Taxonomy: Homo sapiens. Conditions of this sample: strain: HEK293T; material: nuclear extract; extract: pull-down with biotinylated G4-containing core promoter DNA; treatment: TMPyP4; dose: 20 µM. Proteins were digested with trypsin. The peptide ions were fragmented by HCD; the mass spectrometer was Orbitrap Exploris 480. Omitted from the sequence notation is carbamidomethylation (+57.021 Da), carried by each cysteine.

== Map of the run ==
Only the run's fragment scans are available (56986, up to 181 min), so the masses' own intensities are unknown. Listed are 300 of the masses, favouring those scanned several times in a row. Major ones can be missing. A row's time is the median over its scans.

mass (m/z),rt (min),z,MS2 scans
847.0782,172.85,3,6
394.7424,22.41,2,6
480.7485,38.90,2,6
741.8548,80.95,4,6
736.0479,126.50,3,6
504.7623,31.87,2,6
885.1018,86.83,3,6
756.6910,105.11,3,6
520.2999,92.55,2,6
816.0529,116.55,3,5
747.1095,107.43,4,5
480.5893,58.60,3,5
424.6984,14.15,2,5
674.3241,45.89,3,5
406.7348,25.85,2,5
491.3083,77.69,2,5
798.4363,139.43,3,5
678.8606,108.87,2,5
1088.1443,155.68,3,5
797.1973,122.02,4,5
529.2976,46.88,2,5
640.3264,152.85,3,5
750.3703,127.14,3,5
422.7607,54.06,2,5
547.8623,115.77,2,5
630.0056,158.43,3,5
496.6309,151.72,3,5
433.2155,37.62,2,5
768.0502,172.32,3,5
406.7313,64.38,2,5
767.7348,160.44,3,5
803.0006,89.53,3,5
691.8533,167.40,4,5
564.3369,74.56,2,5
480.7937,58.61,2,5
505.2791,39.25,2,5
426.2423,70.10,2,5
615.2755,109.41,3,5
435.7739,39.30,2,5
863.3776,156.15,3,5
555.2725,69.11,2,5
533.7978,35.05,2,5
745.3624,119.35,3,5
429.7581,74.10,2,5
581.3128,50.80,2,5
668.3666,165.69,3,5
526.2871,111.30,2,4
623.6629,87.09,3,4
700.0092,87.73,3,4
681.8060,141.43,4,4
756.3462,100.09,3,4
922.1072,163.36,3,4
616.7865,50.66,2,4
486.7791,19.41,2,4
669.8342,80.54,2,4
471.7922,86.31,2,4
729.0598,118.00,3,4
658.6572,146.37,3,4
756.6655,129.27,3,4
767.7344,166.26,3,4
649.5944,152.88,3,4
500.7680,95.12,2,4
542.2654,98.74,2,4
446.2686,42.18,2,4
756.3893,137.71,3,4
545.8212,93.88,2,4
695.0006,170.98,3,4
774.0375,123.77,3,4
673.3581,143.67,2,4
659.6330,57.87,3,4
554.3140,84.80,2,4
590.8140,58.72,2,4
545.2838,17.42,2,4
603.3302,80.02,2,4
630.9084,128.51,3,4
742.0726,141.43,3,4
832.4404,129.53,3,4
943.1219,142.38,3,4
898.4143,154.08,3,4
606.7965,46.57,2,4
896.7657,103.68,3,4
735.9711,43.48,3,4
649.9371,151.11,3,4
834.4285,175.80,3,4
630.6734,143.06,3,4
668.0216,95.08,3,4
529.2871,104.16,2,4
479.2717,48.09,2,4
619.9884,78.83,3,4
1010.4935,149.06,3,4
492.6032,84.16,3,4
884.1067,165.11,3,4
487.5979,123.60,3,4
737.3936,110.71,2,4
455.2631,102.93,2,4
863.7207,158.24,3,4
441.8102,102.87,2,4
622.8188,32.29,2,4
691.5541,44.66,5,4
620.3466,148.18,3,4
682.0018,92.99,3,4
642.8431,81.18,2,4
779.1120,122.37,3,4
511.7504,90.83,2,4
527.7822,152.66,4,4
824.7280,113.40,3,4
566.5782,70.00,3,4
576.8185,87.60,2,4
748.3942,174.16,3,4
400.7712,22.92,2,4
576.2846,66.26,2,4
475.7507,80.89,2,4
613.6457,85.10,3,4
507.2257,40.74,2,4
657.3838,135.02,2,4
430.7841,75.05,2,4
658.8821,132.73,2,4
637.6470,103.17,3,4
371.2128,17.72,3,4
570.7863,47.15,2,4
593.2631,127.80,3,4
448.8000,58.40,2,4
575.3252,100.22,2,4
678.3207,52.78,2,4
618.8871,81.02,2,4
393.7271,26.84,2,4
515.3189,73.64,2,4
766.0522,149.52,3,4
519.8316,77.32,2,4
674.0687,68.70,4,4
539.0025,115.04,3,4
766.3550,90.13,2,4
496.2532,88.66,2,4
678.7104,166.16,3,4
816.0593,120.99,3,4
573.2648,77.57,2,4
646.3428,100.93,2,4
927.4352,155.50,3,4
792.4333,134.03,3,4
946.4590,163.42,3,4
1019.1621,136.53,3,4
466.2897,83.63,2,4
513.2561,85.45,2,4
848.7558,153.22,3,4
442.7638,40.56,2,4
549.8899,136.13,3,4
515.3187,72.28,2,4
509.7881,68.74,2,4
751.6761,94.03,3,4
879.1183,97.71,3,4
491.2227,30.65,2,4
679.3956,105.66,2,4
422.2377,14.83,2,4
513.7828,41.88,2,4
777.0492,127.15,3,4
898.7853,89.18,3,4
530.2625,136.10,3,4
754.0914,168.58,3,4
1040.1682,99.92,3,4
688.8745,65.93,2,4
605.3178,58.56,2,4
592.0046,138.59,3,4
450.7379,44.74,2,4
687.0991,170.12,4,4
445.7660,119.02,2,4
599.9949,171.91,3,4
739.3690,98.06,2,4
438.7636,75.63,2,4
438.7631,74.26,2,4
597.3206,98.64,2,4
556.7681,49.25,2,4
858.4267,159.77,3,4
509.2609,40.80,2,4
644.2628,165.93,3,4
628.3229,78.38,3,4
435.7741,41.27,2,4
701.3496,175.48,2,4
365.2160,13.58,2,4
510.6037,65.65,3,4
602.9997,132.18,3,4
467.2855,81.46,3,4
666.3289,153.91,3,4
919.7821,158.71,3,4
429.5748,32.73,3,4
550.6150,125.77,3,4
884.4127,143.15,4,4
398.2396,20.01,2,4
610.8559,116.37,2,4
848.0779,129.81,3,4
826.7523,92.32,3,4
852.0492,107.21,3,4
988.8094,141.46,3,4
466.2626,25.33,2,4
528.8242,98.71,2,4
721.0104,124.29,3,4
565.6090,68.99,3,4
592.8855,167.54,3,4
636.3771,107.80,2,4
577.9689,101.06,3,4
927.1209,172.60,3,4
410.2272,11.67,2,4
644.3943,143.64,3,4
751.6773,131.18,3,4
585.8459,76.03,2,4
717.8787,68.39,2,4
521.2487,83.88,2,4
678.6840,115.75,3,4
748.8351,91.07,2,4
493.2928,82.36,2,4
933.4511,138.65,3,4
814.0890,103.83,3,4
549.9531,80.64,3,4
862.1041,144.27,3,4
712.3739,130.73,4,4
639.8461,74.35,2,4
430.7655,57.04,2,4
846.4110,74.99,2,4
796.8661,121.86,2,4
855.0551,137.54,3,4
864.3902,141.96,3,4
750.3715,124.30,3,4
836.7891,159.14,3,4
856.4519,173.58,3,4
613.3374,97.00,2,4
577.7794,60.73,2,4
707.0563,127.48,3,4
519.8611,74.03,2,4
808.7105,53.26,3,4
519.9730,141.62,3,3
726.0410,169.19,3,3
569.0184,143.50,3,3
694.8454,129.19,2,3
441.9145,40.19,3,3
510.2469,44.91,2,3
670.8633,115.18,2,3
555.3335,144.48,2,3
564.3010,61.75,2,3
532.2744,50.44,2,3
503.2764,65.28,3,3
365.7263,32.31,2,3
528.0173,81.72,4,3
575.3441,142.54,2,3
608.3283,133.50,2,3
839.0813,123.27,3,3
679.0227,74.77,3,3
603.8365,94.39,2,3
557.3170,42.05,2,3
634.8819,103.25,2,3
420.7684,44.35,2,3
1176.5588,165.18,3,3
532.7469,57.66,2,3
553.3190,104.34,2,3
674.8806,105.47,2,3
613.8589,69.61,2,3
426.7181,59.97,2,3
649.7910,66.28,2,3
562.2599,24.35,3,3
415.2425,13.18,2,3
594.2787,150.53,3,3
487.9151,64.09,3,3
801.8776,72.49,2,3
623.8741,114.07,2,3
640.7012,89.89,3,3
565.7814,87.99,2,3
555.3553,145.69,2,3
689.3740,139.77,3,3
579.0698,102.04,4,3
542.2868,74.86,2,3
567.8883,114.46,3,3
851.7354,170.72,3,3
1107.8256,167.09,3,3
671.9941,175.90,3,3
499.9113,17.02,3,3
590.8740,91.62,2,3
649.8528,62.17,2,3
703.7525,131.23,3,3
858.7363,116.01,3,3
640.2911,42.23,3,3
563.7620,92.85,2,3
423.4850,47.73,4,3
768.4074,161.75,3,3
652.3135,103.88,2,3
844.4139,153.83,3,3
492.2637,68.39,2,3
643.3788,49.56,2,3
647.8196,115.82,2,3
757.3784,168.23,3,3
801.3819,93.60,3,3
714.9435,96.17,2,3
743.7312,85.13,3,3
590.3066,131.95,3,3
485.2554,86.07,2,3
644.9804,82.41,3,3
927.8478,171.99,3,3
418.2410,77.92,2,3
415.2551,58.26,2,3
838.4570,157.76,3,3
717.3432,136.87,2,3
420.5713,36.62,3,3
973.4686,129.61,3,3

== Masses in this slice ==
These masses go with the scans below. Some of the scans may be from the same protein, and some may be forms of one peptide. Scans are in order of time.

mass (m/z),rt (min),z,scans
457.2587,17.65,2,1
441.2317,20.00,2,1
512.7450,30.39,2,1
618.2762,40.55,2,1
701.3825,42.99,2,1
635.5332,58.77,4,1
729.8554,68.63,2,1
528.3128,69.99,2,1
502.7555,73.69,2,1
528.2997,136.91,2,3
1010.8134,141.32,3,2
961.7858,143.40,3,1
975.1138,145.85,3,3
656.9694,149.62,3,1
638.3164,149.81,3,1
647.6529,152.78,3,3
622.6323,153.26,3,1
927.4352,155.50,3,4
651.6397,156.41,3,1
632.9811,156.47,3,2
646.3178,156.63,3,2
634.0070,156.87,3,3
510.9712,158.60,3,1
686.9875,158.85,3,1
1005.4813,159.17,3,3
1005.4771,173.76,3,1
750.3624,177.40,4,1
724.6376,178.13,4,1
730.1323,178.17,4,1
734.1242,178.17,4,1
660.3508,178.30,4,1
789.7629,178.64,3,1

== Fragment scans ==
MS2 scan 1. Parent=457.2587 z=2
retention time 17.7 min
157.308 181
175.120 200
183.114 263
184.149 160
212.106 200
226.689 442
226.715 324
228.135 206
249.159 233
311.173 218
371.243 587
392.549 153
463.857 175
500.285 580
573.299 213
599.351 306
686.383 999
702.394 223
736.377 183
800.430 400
Identified fragments:
* 175.120 = y1
* 371.243 = y3
* 500.285 = y4
* 599.351 = y5
* 686.383 = y6
* 800.430 = y7
* 228.135 = b2
Possible sequences: {"LNSVEPVR": 0.99}
From: tRNA pseudouridine synthase-like 1 (PUSL1, Q8N0Z8)

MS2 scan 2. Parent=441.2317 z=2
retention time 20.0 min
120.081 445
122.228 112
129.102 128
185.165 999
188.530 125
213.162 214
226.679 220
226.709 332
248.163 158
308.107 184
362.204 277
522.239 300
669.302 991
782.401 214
Identified fragments:
* 248.163 = y2
* 362.204 = y3
* 522.239 = y4
* 669.302 = y5
* 782.401 = y6
* 213.162 = b2
* 129.102 = y1-H2O
* 185.165 = a2
* 308.107 = int. FC
* 120.081 = imm. F
Possible sequences: {"VIFCNTK": 0.99}
From: Eukaryotic initiation factor 4A-III (EIF4A3, P38919)

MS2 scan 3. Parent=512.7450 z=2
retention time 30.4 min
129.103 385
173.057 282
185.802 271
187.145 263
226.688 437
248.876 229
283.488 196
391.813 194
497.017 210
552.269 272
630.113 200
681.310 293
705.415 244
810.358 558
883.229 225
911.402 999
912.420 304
Identified fragments:
* 552.269 = y4
* 681.310 = y5
* 810.358 = y6
* 911.402 = y7
* 129.103 = y1-H2O
* 187.145 = a2
Possible sequences: {"ITEEEFEK": 0.99}
From: ATP-dependent RNA helicase DDX55 (DDX55, Q8NHQ9)

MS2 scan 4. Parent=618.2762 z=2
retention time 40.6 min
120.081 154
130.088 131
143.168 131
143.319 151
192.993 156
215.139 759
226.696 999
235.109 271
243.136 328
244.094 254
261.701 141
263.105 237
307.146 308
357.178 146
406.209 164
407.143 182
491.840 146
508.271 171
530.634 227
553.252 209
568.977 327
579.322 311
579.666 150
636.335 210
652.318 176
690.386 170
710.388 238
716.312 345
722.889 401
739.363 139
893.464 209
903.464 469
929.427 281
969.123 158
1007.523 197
Identified fragments:
* 307.146 = y2
* 406.209 = y3
* 553.252 = y4
* 716.312 = y5
* 243.136 = b2
* 357.178 = b3
* 929.427 = b7
* 130.088 = y1-NH3
* 652.318 = y5-CH4SO
* 215.139 = a2
* 407.143 = int. M(ox)VC
Possible sequences: {"LENYYM(ox)VCK": 0.99}
From: ATP-dependent RNA helicase DDX55 (DDX55, Q8NHQ9)

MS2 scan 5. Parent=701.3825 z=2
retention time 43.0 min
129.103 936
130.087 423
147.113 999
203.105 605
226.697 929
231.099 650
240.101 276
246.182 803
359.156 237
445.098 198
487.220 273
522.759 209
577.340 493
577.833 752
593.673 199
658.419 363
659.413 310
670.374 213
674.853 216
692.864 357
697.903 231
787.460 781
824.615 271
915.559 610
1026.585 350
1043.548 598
Identified fragments:
* 147.113 = y1
* 246.182 = y2
* 658.419 = y6
* 787.460 = y7
* 915.559 = y8
* 231.099 = b2
* 359.156 = b3
* 487.220 = b4
* 129.103 = y1-H2O
* 130.087 = y1-NH3
* 1026.585 = y9-NH3
* 577.340 = y10-H2O++
* 577.833 = y10-NH3++
* 203.105 = a2
* 692.864 = prec-NH3++
Possible sequences: {"TEQQKEGLEIVK": 0.99}
From: X-ray repair cross-complementing protein 5 (XRCC5, P13010)

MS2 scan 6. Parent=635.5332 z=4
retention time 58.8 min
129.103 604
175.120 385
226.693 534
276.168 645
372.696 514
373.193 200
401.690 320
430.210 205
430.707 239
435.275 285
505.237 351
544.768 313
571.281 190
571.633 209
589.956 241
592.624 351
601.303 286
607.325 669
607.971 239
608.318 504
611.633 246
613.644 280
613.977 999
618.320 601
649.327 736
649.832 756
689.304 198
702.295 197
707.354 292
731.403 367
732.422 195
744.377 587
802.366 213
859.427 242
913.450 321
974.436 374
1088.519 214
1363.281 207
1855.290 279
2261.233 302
Identified fragments:
* 175.120 = y1
* 276.168 = y2
* 505.237 = y4
* 618.320 = y5
* 731.403 = y6
* 802.366 = b7
* 401.690 = b7++
* 702.295 = b12++
* 601.303 = y5-NH3
Possible sequences: {"KREEGSDIEDEDM(ox)EELLNDTR": 0.90}
From: ATP-dependent RNA helicase DDX55 (DDX55, Q8NHQ9)

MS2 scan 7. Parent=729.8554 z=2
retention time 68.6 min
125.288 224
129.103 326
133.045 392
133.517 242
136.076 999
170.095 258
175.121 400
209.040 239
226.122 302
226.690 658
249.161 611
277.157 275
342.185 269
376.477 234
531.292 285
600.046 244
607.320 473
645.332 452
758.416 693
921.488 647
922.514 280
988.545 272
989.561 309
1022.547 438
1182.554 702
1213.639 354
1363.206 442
Identified fragments:
* 175.121 = y1
* 531.292 = y4
* 645.332 = y5
* 758.416 = y6
* 921.488 = y7
* 1022.547 = y8
* 1182.554 = y9
* 277.157 = b2
* 249.161 = a2
* 133.045 = imm. C(cam)
* 136.076 = imm. Y
Possible sequences: {"YICTYINVQER": 0.99}
From: E3 SUMO-protein ligase RanBP2 (RANBP2, P49792) (or a close relative)

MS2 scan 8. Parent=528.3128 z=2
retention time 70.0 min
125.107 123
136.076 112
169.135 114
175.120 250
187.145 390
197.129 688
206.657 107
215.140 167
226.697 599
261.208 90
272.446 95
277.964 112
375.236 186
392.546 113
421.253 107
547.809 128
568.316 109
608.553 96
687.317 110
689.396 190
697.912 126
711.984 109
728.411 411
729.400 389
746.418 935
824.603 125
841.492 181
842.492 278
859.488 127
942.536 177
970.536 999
Identified fragments:
* 175.120 = y1
* 375.236 = y3
* 689.396 = y6
* 746.418 = y7
* 942.536 = y9
* 197.129 = b2
* 568.316 = b6
* 728.411 = y7-H2O
* 841.492 = y8-H2O
* 421.253 = y8-H2O++
* 169.135 = a2
Possible sequences: {"LT(-h2o)IGSNLSIR": 0.30, "LTIGS(-h2o)NLSIR": 0.15}
From: X-ray repair cross-complementing protein 5 (XRCC5, P13010), if the peptide is right

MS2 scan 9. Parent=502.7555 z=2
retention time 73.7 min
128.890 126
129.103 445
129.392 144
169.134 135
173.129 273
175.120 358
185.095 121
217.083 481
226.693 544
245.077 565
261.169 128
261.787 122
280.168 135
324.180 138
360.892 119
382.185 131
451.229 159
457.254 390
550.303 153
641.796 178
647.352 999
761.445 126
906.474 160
Identified fragments:
* 175.120 = y1
* 451.229 = y3
* 550.303 = y4
* 647.352 = y5
* 324.180 = y5++
* 245.077 = b2
* 217.083 = a2
Possible sequences: {"DELPVFER": 0.99}
From: tRNA pseudouridine synthase-like 1 (PUSL1, Q8N0Z8)

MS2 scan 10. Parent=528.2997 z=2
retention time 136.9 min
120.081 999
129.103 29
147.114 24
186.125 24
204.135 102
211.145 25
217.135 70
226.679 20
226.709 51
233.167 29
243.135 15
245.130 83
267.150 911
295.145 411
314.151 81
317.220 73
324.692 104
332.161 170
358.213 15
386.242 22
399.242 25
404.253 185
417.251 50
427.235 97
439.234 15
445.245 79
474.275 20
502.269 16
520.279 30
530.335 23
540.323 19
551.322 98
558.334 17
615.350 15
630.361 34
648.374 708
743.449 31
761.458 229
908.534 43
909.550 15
Identified fragments:
* 147.114 = y1
* 204.135 = y2
* 317.220 = y3
* 404.253 = y4
* 551.322 = y5
* 648.374 = y6
* 324.692 = y6++
* 761.458 = y7
* 908.534 = y8
* 295.145 = b2
* 129.103 = y1-H2O
* 186.125 = y2-H2O
* 386.242 = y4-H2O
* 630.361 = y6-H2O
* 743.449 = y7-H2O
* 267.150 = a2
* 211.145 = int. LP
* 217.135 = int. PF-CO
* 245.130 = int. PF
* 314.151 = int. PFS-H2O
* 332.161 = int. PFS
* 358.213 = int. FLP
* 445.245 = int. LPFS
* 502.269 = int. PFSLG
* 120.081 = imm. F
Possible sequences: {"FFLPFSLGK": 0.99}
From: X-ray repair cross-complementing protein 5 (XRCC5, P13010)

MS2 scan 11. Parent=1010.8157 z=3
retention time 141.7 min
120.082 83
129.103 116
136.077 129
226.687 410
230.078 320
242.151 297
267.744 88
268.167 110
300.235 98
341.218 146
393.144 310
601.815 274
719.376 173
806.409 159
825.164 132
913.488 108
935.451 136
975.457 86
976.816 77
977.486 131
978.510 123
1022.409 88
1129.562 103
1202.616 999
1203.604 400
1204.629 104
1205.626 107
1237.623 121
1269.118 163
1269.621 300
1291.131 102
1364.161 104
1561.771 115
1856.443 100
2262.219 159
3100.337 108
Identified fragments:
* 719.376 = y6
* 806.409 = y7
* 935.451 = y8
* 1202.616 = y11
* 601.815 = y11++
* 242.151 = b3
* 341.218 = b4
* 975.457 = b9
* 129.103 = y1-H2O
* 268.167 = int. IPG
* 120.082 = imm. F
Possible sequences: {"AAVVLCM(ox)DVGFTM(ox)SNSIPGIESPFEQAK": 0.90}
From: X-ray repair cross-complementing protein 5 (XRCC5, P13010)

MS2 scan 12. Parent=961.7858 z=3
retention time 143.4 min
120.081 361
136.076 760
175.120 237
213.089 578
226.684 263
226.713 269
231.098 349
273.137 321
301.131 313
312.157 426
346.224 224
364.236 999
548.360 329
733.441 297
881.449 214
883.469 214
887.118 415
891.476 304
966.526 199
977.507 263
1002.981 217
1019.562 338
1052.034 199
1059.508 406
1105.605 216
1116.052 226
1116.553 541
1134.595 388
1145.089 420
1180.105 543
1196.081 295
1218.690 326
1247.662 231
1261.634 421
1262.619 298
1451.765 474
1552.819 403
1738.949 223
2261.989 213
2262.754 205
Identified fragments:
* 175.120 = y1
* 733.441 = y6
* 977.507 = y8
* 1105.605 = y9
* 1218.690 = y10
* 1059.508 = y18++
* 1116.052 = y19++
* 231.098 = b2
* 213.089 = b2-H2O
* 312.157 = b3-H2O
* 120.081 = imm. F
* 136.076 = imm. Y
* 1116.553 = y19++ isotope
Possible sequences: {"ETVYCLNDDDET(-h2o)EVLKEDIIQGFR": 0.10, "ETVYCLND(-h2o)DDETEVLKEDIIQGFR": 0.05, "ETVYCLNDD(-h2o)DETEVLKEDIIQGFR": 0.05, "ETVYCLNDDD(-h2o)ETEVLKEDIIQGFR": 0.05}
From: X-ray repair cross-complementing protein 5 (XRCC5, P13010), if the peptide is right

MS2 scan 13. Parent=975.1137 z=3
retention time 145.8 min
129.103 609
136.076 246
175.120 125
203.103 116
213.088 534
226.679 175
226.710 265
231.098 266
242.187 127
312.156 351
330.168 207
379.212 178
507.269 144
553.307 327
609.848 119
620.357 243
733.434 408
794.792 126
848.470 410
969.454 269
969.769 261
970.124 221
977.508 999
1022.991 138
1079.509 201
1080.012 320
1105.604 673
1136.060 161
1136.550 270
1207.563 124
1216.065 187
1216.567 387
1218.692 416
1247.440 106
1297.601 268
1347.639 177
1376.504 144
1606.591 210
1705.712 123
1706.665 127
Identified fragments:
* 175.120 = y1
* 379.212 = y3
* 507.269 = y4
* 620.357 = y5
* 733.434 = y6
* 848.470 = y7
* 977.508 = y8
* 1105.604 = y9
* 553.307 = y9++
* 1218.692 = y10
* 609.848 = y10++
* 1079.509 = y18++
* 1136.060 = y19++
* 1216.065 = y20++
* 1297.601 = y21++
* 231.098 = b2
* 330.168 = b3
* 1247.440 = b10
* 1376.504 = b11
* 1606.591 = b13
* 1207.563 = y20-NH3++
* 213.088 = b2-H2O
* 312.156 = b3-H2O
* 203.103 = a2
* 969.454 = prec-NH3+++
* 242.187 = int. LK
* 136.076 = imm. Y
* 1080.012 = y18++ isotope
* 1216.567 = y20++ isotope
Possible sequences: {"ETVYCLNDDDETEVLKEDIIQGFR with a sodium ion in place of a proton (+21.982 Da); the site is not settled": 0.90}
From: X-ray repair cross-complementing protein 5 (XRCC5, P13010)

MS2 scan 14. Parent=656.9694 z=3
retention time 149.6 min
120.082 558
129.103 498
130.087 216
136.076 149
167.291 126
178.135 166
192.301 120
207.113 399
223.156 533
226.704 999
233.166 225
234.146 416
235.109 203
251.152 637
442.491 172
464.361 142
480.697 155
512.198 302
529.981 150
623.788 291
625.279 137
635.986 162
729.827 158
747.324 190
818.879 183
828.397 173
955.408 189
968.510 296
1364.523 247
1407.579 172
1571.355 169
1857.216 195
Identified fragments:
* 234.146 = y2
* 623.788 = y10++
* 729.827 = y12++
* 251.152 = b2
* 512.198 = b8++
* 625.279 = b10++
* 747.324 = b12++
* 129.103 = y1-H2O
* 130.087 = y1-NH3
* 223.156 = a2
* 120.082 = imm. F
Possible sequences: {"HLM(ox)LPDFDLLEDIESK plus a calcium ion in place of two protons (+37.947 Da), site not determined": 0.40}
From: X-ray repair cross-complementing protein 5 (XRCC5, P13010), if the peptide is right

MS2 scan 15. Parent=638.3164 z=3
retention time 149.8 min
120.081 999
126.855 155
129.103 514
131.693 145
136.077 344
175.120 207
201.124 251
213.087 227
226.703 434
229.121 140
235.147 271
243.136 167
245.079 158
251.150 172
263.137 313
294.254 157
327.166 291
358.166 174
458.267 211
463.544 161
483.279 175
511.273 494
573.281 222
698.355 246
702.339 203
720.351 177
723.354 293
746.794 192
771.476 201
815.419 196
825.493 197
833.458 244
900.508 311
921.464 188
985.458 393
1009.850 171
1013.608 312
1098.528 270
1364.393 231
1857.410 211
Identified fragments:
* 458.267 = y4
* 573.281 = y5
* 702.339 = y6
* 815.419 = y7
* 251.150 = b2
* 511.273 = b4
* 723.354 = b6
* 985.458 = b8
* 1098.528 = b9
* 129.103 = y1-H2O
* 327.166 = y3-H2O
* 483.279 = a4
* 358.166 = int. LED
* 120.081 = imm. F
Possible sequences: {"HLM(ox)LPDFDLLEDIES(-h2o)K": 0.55, "HLM(ox)LPDFDLLEDIE(-h2o)SK": 0.30}
From: X-ray repair cross-complementing protein 5 (XRCC5, P13010)

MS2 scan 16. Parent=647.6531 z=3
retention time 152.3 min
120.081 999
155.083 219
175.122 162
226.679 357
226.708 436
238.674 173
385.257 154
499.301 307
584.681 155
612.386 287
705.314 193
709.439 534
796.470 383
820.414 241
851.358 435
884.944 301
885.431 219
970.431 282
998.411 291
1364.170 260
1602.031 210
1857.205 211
Identified fragments:
* 175.122 = y1
* 385.257 = y3
* 499.301 = y4
* 612.386 = y5
* 709.439 = y6
* 796.470 = y7
* 820.414 = y14++
* 884.944 = y15++
* 851.358 = b8
* 998.411 = b9
* 155.083 = b2-H2O
* 970.431 = a9
* 120.081 = imm. F
Possible sequences: {"ATENDIANFFSPLNPIR with a sodium ion in place of a proton (+21.982 Da); the site is not settled": 0.90}
From: Heterogeneous nuclear ribonucleoprotein H3 (HNRNPH3, P31942)

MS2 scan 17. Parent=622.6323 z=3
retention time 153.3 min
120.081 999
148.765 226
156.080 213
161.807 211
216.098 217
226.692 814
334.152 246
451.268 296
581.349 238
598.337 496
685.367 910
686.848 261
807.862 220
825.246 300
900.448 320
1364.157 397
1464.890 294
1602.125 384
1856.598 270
Identified fragments:
* 451.268 = y3
* 598.337 = y4
* 685.367 = y5
* 900.448 = y7
* 334.152 = b2
* 216.098 = int. SQ
* 120.081 = imm. F
Possible sequences: {"FWNLEFESQSFLYR": 0.90}
From: tRNA pseudouridine synthase-like 1 (PUSL1, Q8N0Z8)

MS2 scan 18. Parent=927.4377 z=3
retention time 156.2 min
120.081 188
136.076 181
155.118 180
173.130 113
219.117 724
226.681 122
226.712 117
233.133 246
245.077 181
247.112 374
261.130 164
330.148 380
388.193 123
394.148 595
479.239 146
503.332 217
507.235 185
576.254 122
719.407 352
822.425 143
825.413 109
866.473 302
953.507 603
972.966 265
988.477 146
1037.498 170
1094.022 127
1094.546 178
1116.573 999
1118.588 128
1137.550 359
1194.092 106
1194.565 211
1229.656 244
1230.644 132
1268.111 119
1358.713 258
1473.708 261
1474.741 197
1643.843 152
Identified fragments:
* 503.332 = y4
* 719.407 = y6
* 866.473 = y7
* 953.507 = y8
* 1116.573 = y9
* 1229.656 = y10
* 1358.713 = y11
* 1473.708 = y12
* 1643.843 = y14
* 822.425 = y14++
* 972.966 = y17++
* 1037.498 = y18++
* 1094.022 = y19++
* 1137.550 = y20++
* 1194.092 = y21++
* 247.112 = b2
* 394.148 = b3
* 507.235 = b4
* 330.148 = b3-CH4SO
* 576.254 = b5-H2O
* 219.117 = a2
* 479.239 = a4
* 233.133 = int. M(ox)I-CO
* 245.077 = int. ED
* 261.130 = int. M(ox)I
* 120.081 = imm. F
* 136.076 = imm. Y
Possible sequences: {"M(ox)VM(ox)ISLEGEDGLDEIYSFSESLRK": 0.99}
From: X-ray repair cross-complementing protein 5 (XRCC5, P13010)

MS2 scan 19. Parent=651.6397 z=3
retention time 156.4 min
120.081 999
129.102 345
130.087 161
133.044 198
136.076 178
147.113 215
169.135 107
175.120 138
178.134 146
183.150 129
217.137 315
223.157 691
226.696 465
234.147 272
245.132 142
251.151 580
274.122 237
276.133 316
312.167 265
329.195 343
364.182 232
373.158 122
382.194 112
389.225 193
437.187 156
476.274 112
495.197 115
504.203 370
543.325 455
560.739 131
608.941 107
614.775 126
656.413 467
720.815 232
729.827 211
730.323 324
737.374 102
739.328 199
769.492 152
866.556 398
Identified fragments:
* 147.113 = y1
* 234.147 = y2
* 476.274 = y4
* 729.827 = y12++
* 251.151 = b2
* 382.194 = b3
* 373.158 = b6++
* 504.203 = b8++
* 560.739 = b9++
* 739.328 = b12++
* 129.102 = y1-H2O
* 130.087 = y1-NH3
* 720.815 = y12-H2O++
* 364.182 = b3-H2O
* 495.197 = b8-H2O++
* 730.323 = b12-H2O++
* 223.157 = a2
* 217.137 = int. LM-CO
* 245.132 = int. LM
* 120.081 = imm. F
Possible sequences: {"HLMLPDFDLLEDIESK + a potassium ion in place of a proton (+37.956 Da) (site open)": 0.90}
From: X-ray repair cross-complementing protein 5 (XRCC5, P13010)

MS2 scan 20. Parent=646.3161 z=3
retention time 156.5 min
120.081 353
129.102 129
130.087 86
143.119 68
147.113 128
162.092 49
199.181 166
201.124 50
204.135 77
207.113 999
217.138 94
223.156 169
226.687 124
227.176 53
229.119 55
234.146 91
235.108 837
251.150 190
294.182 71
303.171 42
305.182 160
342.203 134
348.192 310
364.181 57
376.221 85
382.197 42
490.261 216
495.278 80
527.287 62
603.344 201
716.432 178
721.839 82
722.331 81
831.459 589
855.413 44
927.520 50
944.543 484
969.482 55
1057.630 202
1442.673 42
Identified fragments:
* 147.113 = y1
* 234.146 = y2
* 855.413 = y7
* 1442.673 = y12
* 721.839 = y12++
* 251.150 = b2
* 382.197 = b3
* 495.278 = b4
* 129.102 = y1-H2O
* 130.087 = y1-NH3
* 364.181 = b3-H2O
* 722.331 = b12-H2O++
* 223.156 = a2
* 342.203 = int. DLL
* 120.081 = imm. F
Possible sequences: {"HLMLPDFDLLEDIESK and a sodium ion in place of a proton (+21.982 Da), position not fixed by the fragments": 0.40}
From: X-ray repair cross-complementing protein 5 (XRCC5, P13010), if the peptide is right

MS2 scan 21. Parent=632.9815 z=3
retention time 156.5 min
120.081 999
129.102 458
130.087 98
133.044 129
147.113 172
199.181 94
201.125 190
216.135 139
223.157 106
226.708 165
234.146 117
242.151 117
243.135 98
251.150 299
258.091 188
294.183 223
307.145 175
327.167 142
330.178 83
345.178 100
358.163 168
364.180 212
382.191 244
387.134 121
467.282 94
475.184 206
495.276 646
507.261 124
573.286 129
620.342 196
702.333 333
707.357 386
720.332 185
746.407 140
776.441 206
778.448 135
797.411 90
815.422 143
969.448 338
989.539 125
Identified fragments: none made
Possible sequences: not identified

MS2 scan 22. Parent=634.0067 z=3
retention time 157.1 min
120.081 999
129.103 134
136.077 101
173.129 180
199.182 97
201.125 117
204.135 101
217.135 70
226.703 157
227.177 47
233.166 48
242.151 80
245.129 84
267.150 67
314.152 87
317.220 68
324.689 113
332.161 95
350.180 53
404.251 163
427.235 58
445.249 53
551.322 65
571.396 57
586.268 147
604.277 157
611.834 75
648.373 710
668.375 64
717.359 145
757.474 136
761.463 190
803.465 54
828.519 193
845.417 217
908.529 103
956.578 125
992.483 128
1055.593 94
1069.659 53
Against scan 10, this peptide measures about 844.41 Da heavier. Recurring here: scan 10's y2, y3, y4, y5, y6, y6++, y7 and y8.
Identified fragments:
* 204.135 = y2
* 317.220 = y3
* 404.251 = y4
* 551.322 = y5
* 648.373 = y6
* 324.689 = y6++
* 761.463 = y7
* 908.529 = y8
* 1055.593 = y9
* 604.277 = b5
* 717.359 = b6
* 845.417 = b7
* 992.483 = b8
* 129.103 = y1-H2O
* 586.268 = b5-H2O
* 350.180 = b6-H2O++
* 173.129 = int. IS-CO
* 201.125 = int. IS
* 217.135 = int. PF-CO
* 242.151 = int. LQ
* 245.129 = int. PF
* 314.152 = int. PFS-H2O
* 332.161 = int. PFS
* 445.249 = int. LPFS
* 120.081 = imm. F
Possible sequences: {"KCDISLQFFLPFSLGK": 0.99}
From: X-ray repair cross-complementing protein 5 (XRCC5, P13010)

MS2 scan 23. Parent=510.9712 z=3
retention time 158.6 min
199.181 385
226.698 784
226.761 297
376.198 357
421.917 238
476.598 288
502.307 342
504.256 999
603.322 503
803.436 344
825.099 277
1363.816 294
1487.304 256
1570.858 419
Identified fragments:
* 376.198 = y3
* 504.256 = y4
* 603.322 = y5
* 803.436 = y7
* 502.307 = b4
* 199.181 = a2
Possible sequences: {"LIQFLISLVQSNR": 0.90}
From: Heat shock factor protein 1 (HSF1, Q00613)

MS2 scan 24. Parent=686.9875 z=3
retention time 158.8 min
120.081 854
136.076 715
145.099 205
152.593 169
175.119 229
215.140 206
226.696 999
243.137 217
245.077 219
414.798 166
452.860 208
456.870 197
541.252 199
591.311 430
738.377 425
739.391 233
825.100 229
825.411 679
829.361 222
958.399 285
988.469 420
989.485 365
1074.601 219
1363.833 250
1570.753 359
Identified fragments:
* 175.119 = y1
* 591.311 = y5
* 738.377 = y6
* 825.411 = y7
* 988.469 = y8
* 243.137 = b2
* 829.361 = b8
* 958.399 = b9
* 215.140 = a2
* 245.077 = int. ED
* 120.081 = imm. F
* 136.076 = imm. Y
Possible sequences: {"LEGEDGLDEIYSFSESLR": 0.90}
From: X-ray repair cross-complementing protein 5 (XRCC5, P13010)

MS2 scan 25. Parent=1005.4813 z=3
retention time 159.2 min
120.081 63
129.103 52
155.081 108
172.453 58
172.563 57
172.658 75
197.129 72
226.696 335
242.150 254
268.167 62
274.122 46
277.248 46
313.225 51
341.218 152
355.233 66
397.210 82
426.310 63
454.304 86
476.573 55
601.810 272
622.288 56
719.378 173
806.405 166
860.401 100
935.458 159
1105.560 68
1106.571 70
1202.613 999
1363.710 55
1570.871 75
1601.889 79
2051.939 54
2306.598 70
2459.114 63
Against scan 11, the neutral mass is about 16.00 Da lighter. Shared peaks include that scan's b3, b4, y6, y7, y8, y11 and y11++.
Identified fragments:
* 719.378 = y6
* 806.405 = y7
* 935.458 = y8
* 1105.560 = y10
* 1202.613 = y11
* 601.810 = y11++
* 242.150 = b3
* 341.218 = b4
* 454.304 = b5
* 860.401 = b8
* 129.103 = y1-H2O
* 313.225 = a4
* 426.310 = a5
* 155.081 = int. PG
* 268.167 = int. IPG
* 274.122 = int. LC
* 397.210 = int. PGIE
* 120.081 = imm. F
* 1106.571 = y10 isotope
Possible sequences: {"AAVVLCMDVGFTM(ox)SNSIPGIESPFEQAK": 0.85, "AAVVLCM(ox)DVGFTMSNSIPGIESPFEQAK": 0.05}
From: X-ray repair cross-complementing protein 5 (XRCC5, P13010)

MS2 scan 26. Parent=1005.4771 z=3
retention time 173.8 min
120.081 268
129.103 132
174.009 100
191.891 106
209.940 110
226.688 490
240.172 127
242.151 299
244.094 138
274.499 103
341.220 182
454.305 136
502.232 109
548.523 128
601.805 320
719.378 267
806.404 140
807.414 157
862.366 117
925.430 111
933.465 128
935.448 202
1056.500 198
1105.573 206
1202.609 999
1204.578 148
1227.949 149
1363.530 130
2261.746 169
Identified fragments:
* 719.378 = y6
* 806.404 = y7
* 935.448 = y8
* 1105.573 = y10
* 1202.609 = y11
* 601.805 = y11++
* 242.151 = b3
* 341.220 = b4
* 454.305 = b5
* 129.103 = y1-H2O
* 502.232 = int. PFEQ
* 120.081 = imm. F
Possible sequences: {"AAVVLCMDVGFTM(ox)SNSIPGIESPFEQAK": 0.45, "AAVVLCM(ox)DVGFTMSNSIPGIESPFEQAK": 0.45}
From: X-ray repair cross-complementing protein 5 (XRCC5, P13010)

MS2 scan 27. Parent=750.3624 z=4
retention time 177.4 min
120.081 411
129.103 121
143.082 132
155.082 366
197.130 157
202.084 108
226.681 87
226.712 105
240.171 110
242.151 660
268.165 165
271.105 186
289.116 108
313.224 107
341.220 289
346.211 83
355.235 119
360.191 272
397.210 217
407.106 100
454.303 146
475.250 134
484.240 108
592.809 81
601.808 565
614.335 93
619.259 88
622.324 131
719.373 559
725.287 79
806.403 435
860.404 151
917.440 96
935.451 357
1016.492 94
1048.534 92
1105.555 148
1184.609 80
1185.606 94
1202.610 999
Compared with scan 25, the neutral mass is about 16.00 Da lighter. The peaks in common include scan 25's b5, b8, y6, y7, y8, y10, y11 and y11++.
Identified fragments:
* 346.211 = y3
* 475.250 = y4
* 622.324 = y5
* 719.373 = y6
* 360.191 = y6++
* 806.403 = y7
* 935.451 = y8
* 1048.534 = y9
* 1105.555 = y10
* 1202.610 = y11
* 601.808 = y11++
* 143.082 = b2
* 242.151 = b3
* 341.220 = b4
* 454.303 = b5
* 614.335 = b6
* 860.404 = b8
* 1016.492 = b10
* 129.103 = y1-H2O
* 917.440 = y8-H2O
* 1184.609 = y11-H2O
* 592.809 = y11-H2O++
* 313.224 = a4
* 155.082 = int. PG
* 202.084 = int. SN
* 268.165 = int. IPG
* 271.105 = int. SNS-H2O
* 289.116 = int. SNS
* 397.210 = int. PGIE
* 407.106 = int. CMD
* 484.240 = int. PGIES
* 120.081 = imm. F
* 1185.606 = y11-H2O isotope
Possible sequences: {"AAVVLCMDVGFTMSNSIPGIESPFEQAK": 0.99}
From: X-ray repair cross-complementing protein 5 (XRCC5, P13010)

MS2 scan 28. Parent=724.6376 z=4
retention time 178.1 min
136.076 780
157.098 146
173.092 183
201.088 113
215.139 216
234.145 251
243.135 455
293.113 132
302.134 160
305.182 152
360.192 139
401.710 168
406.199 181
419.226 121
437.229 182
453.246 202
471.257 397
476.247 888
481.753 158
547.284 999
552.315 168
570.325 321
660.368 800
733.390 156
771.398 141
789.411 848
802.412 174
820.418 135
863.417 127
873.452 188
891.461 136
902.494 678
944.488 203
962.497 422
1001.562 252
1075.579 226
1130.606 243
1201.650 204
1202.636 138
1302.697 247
Identified fragments:
* 234.145 = y2
* 305.182 = y3
* 419.226 = y4
* 476.247 = y5
* 547.284 = y6
* 660.368 = y7
* 789.411 = y8
* 902.494 = y9
* 1001.562 = y10
* 1130.606 = y11
* 1201.650 = y12
* 1302.697 = y13
* 157.098 = b2
* 471.257 = b6
* 570.325 = b7
* 733.390 = b8
* 820.418 = b9
* 891.461 = b10
* 962.497 = b11
* 1075.579 = b12
* 771.398 = y8-H2O
* 453.246 = b6-H2O
* 552.315 = b7-H2O
* 802.412 = b9-H2O
* 873.452 = b10-H2O
* 944.488 = b11-H2O
* 173.092 = int. AT
* 201.088 = int. AE
* 215.139 = int. LT
* 243.135 = int. LE
* 293.113 = int. EY
* 302.134 = int. TAE
* 406.199 = int. LEY
* 136.076 = imm. Y
Possible sequences: {"VGATAAVYSAAILEYLTAEVLELAGNASK": 0.99}
From: Histone H2A.Z (H2AZ1, P0C0S5) (or a close relative)

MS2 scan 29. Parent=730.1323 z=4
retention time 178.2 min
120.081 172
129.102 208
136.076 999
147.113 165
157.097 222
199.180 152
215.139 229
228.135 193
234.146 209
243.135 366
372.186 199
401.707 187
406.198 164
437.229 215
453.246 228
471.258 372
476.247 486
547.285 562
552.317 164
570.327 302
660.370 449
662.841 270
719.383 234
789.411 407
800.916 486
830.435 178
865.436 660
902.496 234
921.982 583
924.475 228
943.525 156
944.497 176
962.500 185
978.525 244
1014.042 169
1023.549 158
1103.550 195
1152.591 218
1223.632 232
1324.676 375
Against scan 28, the neutral mass is about 21.98 Da heavier. The peaks in common include scan 28's b2, b6, b7, b11, y2, y5, y6 and y7. Moved by the same mass: that scan's y9 to 924.475, y10 to 1023.549, y11 to 1152.591, y12 to 1223.632, y13 to 1324.676.
Identified fragments:
* 147.113 = y1
* 234.146 = y2
* 476.247 = y5
* 547.285 = y6
* 660.370 = y7
* 406.198 = y8++
* 924.475 = y9
* 1023.549 = y10
* 1152.591 = y11
* 1223.632 = y12
* 1324.676 = y13
* 662.841 = y13++
* 719.383 = y14++
* 800.916 = y15++
* 865.436 = y16++
* 921.982 = y17++
* 978.525 = y18++
* 1014.042 = y19++
* 157.097 = b2
* 228.135 = b3
* 471.258 = b6
* 570.327 = b7
* 962.500 = b11
* 453.246 = b6-H2O
* 552.317 = b7-H2O
* 129.102 = a2
* 215.139 = int. LT
* 243.135 = int. LE
* 136.076 = imm. Y
Possible sequences: {"VGATAAVYSAAILEYLTAEVLELAGNASK and a sodium ion in place of a proton (+21.982 Da), position not fixed by the fragments": 0.90}
From: Histone H2A.Z (H2AZ1, P0C0S5) (or a close relative)

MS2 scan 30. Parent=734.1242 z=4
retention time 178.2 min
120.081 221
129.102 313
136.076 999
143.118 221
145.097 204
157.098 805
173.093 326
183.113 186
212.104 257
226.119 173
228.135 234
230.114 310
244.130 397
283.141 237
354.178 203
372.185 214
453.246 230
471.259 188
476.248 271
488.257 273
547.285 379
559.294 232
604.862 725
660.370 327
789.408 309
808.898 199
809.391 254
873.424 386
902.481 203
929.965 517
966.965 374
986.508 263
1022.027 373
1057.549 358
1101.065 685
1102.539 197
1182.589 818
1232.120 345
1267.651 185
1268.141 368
Relative to scan 28, this peptide measures about 37.95 Da heavier. The peaks in common include scan 28's b2, b6, y5, y6, y7, y8 and y9.
Identified fragments:
* 476.248 = y5
* 547.285 = y6
* 660.370 = y7
* 789.408 = y8
* 902.481 = y9
* 808.898 = y15++
* 873.424 = y16++
* 929.965 = y17++
* 986.508 = y18++
* 1022.027 = y19++
* 1057.549 = y20++
* 1101.065 = y21++
* 1182.589 = y22++
* 1232.120 = y23++
* 1267.651 = y24++
* 157.098 = b2
* 228.135 = b3
* 471.259 = b6
* 230.114 = y5-NH3++
* 453.246 = b6-H2O
* 129.102 = a2
* 145.097 = int. AT-CO
* 173.093 = int. AT
* 226.119 = int. ATA-H2O
* 244.130 = int. ATA
* 136.076 = imm. Y
Possible sequences: {"VGATAAVYSAAILEYLTAEVLELAGNASK, carrying a calcium ion in place of two protons (+37.947 Da) at an undetermined site": 0.90}
From: Histone H2A.Z (H2AZ1, P0C0S5) (or a close relative)

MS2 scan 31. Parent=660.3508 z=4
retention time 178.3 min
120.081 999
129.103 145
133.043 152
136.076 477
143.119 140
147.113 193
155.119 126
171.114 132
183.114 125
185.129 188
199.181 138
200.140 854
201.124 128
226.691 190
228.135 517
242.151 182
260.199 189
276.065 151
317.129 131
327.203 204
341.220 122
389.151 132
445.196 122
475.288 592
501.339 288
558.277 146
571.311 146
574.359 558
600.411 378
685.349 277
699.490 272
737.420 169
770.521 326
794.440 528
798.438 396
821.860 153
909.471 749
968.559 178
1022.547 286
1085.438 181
Identified fragments:
* 147.113 = y1
* 260.199 = y2
* 475.288 = y4
* 574.359 = y5
* 737.420 = y6
* 794.440 = y7
* 909.471 = y8
* 1022.547 = y9
* 228.135 = b2
* 327.203 = b3
* 685.349 = b6
* 798.438 = b7
* 968.559 = b9
* 129.103 = y1-H2O
* 200.140 = a2
* 143.119 = int. VA-CO
* 171.114 = int. VA
* 183.114 = int. VT-H2O
* 185.129 = int. AL
* 201.124 = int. VT
* 242.151 = int. QL
* 276.065 = int. DC
* 341.220 = int. QLV
* 389.151 = int. IDC
* 120.081 = imm. F
* 133.043 = imm. C(cam)
* 136.076 = imm. Y
Possible sequences: {"NIVTEQLVALIDCFLDGYVSQLK": 0.99}
From: Nuclear pore complex protein Nup133 (NUP133, Q8WUM0)

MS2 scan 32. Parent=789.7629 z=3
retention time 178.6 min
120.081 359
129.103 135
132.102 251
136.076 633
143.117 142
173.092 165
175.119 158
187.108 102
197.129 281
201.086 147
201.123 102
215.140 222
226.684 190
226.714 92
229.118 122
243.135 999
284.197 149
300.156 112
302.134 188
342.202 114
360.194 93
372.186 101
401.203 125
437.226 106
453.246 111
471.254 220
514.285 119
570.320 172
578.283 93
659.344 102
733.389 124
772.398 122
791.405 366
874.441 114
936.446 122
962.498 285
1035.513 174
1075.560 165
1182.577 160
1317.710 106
Compared with scan 28, the neutral mass is about 528.25 Da lighter. Recurring here: that scan's b6, b7, b8, b11 and b12.
Identified fragments:
* 132.102 = y1
* 471.254 = b6
* 570.320 = b7
* 733.389 = b8
* 962.498 = b11
* 1075.560 = b12
* 1317.710 = b14
* 243.135 = y2-H2O
* 453.246 = b6-H2O
* 129.103 = a2
* 173.092 = int. AT
* 197.129 = int. LT-H2O
* 201.086 = int. AE
* 201.123 = int. EV-CO
* 215.140 = int. LT
* 229.118 = int. EV
* 300.156 = int. AEV
* 302.134 = int. TAE
* 342.202 = int. EVL
* 401.203 = int. TAEV
* 136.076 = imm. Y
Possible sequences: {"VGATAAVYSAAILEYLTAEVLEL": 0.90}
From: Histone H2A.Z (H2AZ1, P0C0S5) (or a close relative)

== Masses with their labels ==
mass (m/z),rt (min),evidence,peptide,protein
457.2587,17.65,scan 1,LNSVEPVR,PUSL1
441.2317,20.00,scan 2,VIFCNTK,EIF4A3
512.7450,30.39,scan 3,ITEEEFEK,DDX55
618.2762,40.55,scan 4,LENYYM(ox)VCK,DDX55
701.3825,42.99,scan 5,TEQQKEGLEIVK,XRCC5
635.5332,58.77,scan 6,KREEGSDIEDEDM(ox)EELLNDTR,DDX55
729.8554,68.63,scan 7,YICTYINVQER,RANBP2 (or a close relative)
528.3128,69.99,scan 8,LT(-h2o)IGSNLSIR (only a guess),"XRCC5, if the peptide is right"
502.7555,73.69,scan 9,DELPVFER,PUSL1
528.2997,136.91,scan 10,FFLPFSLGK,XRCC5
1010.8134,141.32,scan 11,AAVVLCM(ox)DVGFTM(ox)SNSIPGIESPFEQAK,XRCC5
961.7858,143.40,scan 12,ETVYCLNDDDET(-h2o)EVLKEDIIQGFR (only a guess),"XRCC5, if the peptide is right"
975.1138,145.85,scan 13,"ETVYCLNDDDETEVLKEDIIQGFR and a sodium ion in place of a proton (+21.982 Da), position not fixed by the fragments",XRCC5
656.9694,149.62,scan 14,HLM(ox)LPDFDLLEDIESK + a calcium ion in place of two protons (+37.947 Da) (site open) (only a guess),"XRCC5, if the peptide is right"
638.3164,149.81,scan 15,HLM(ox)LPDFDLLEDIES(-h2o)K (site uncertain),XRCC5
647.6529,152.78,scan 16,ATENDIANFFSPLNPIR with a sodium ion in place of a proton (+21.982 Da); the site is not settled,HNRNPH3
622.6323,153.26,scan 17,FWNLEFESQSFLYR,PUSL1
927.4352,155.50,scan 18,M(ox)VM(ox)ISLEGEDGLDEIYSFSESLRK,XRCC5
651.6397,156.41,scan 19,"HLMLPDFDLLEDIESK plus a potassium ion in place of a proton (+37.956 Da), site not determined",XRCC5
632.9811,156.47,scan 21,unlabelled,-
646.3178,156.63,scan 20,HLMLPDFDLLEDIESK + a sodium ion in place of a proton (+21.982 Da) (site open) (only a guess),"XRCC5, if the peptide is right"
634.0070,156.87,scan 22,KCDISLQFFLPFSLGK,XRCC5
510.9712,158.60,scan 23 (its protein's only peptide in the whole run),LIQFLISLVQSNR,HSF1 (rests on one peptide)
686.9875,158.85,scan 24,LEGEDGLDEIYSFSESLR,XRCC5
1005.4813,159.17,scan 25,AAVVLCMDVGFTM(ox)SNSIPGIESPFEQAK (site uncertain),XRCC5
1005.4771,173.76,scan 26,AAVVLCMDVGFTM(ox)SNSIPGIESPFEQAK (site uncertain),XRCC5
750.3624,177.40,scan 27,AAVVLCMDVGFTMSNSIPGIESPFEQAK,XRCC5
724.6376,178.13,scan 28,VGATAAVYSAAILEYLTAEVLELAGNASK,H2AZ1 (or a close relative)
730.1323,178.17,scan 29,VGATAAVYSAAILEYLTAEVLELAGNASK + a sodium ion in place of a proton (+21.982 Da) (site open),H2AZ1 (or a close relative)
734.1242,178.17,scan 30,VGATAAVYSAAILEYLTAEVLELAGNASK + a calcium ion in place of two protons (+37.947 Da) (site open),H2AZ1 (or a close relative)
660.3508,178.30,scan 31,NIVTEQLVALIDCFLDGYVSQLK,NUP133
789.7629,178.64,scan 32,VGATAAVYSAAILEYLTAEVLEL,H2AZ1 (or a close relative)

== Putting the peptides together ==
- Scans 1, 9 and 17: 3 peptides of tRNA pseudouridine synthase-like 1 (PUSL1, Q8N0Z8). These scans cover residues 51-58, 142-149 and 219-232 of its 303 residues.
- Scans 3, 4 and 6: 3 peptides of ATP-dependent RNA helicase DDX55 (DDX55, Q8NHQ9). These scans cover residues 242-250, 539-559 and 569-576 of its 600 residues.
- Scans 5, 10, 11, 13, 15, 18, 19, 22, 24, 25, 26 and 27: 8 peptides of X-ray repair cross-complementing protein 5 (XRCC5, P13010). These scans cover residues 8-35, 82-97, 156-171, 198-233 and 292-315 of its 732 residues. Scans 8, 12, 14 and 20 may belong here too.
- Scans 28, 29, 30 and 32: 2 peptides of Histone H2A.Z (H2AZ1, P0C0S5). These scans cover residues 47-75 of its 128 residues. Each could also come from a close relative.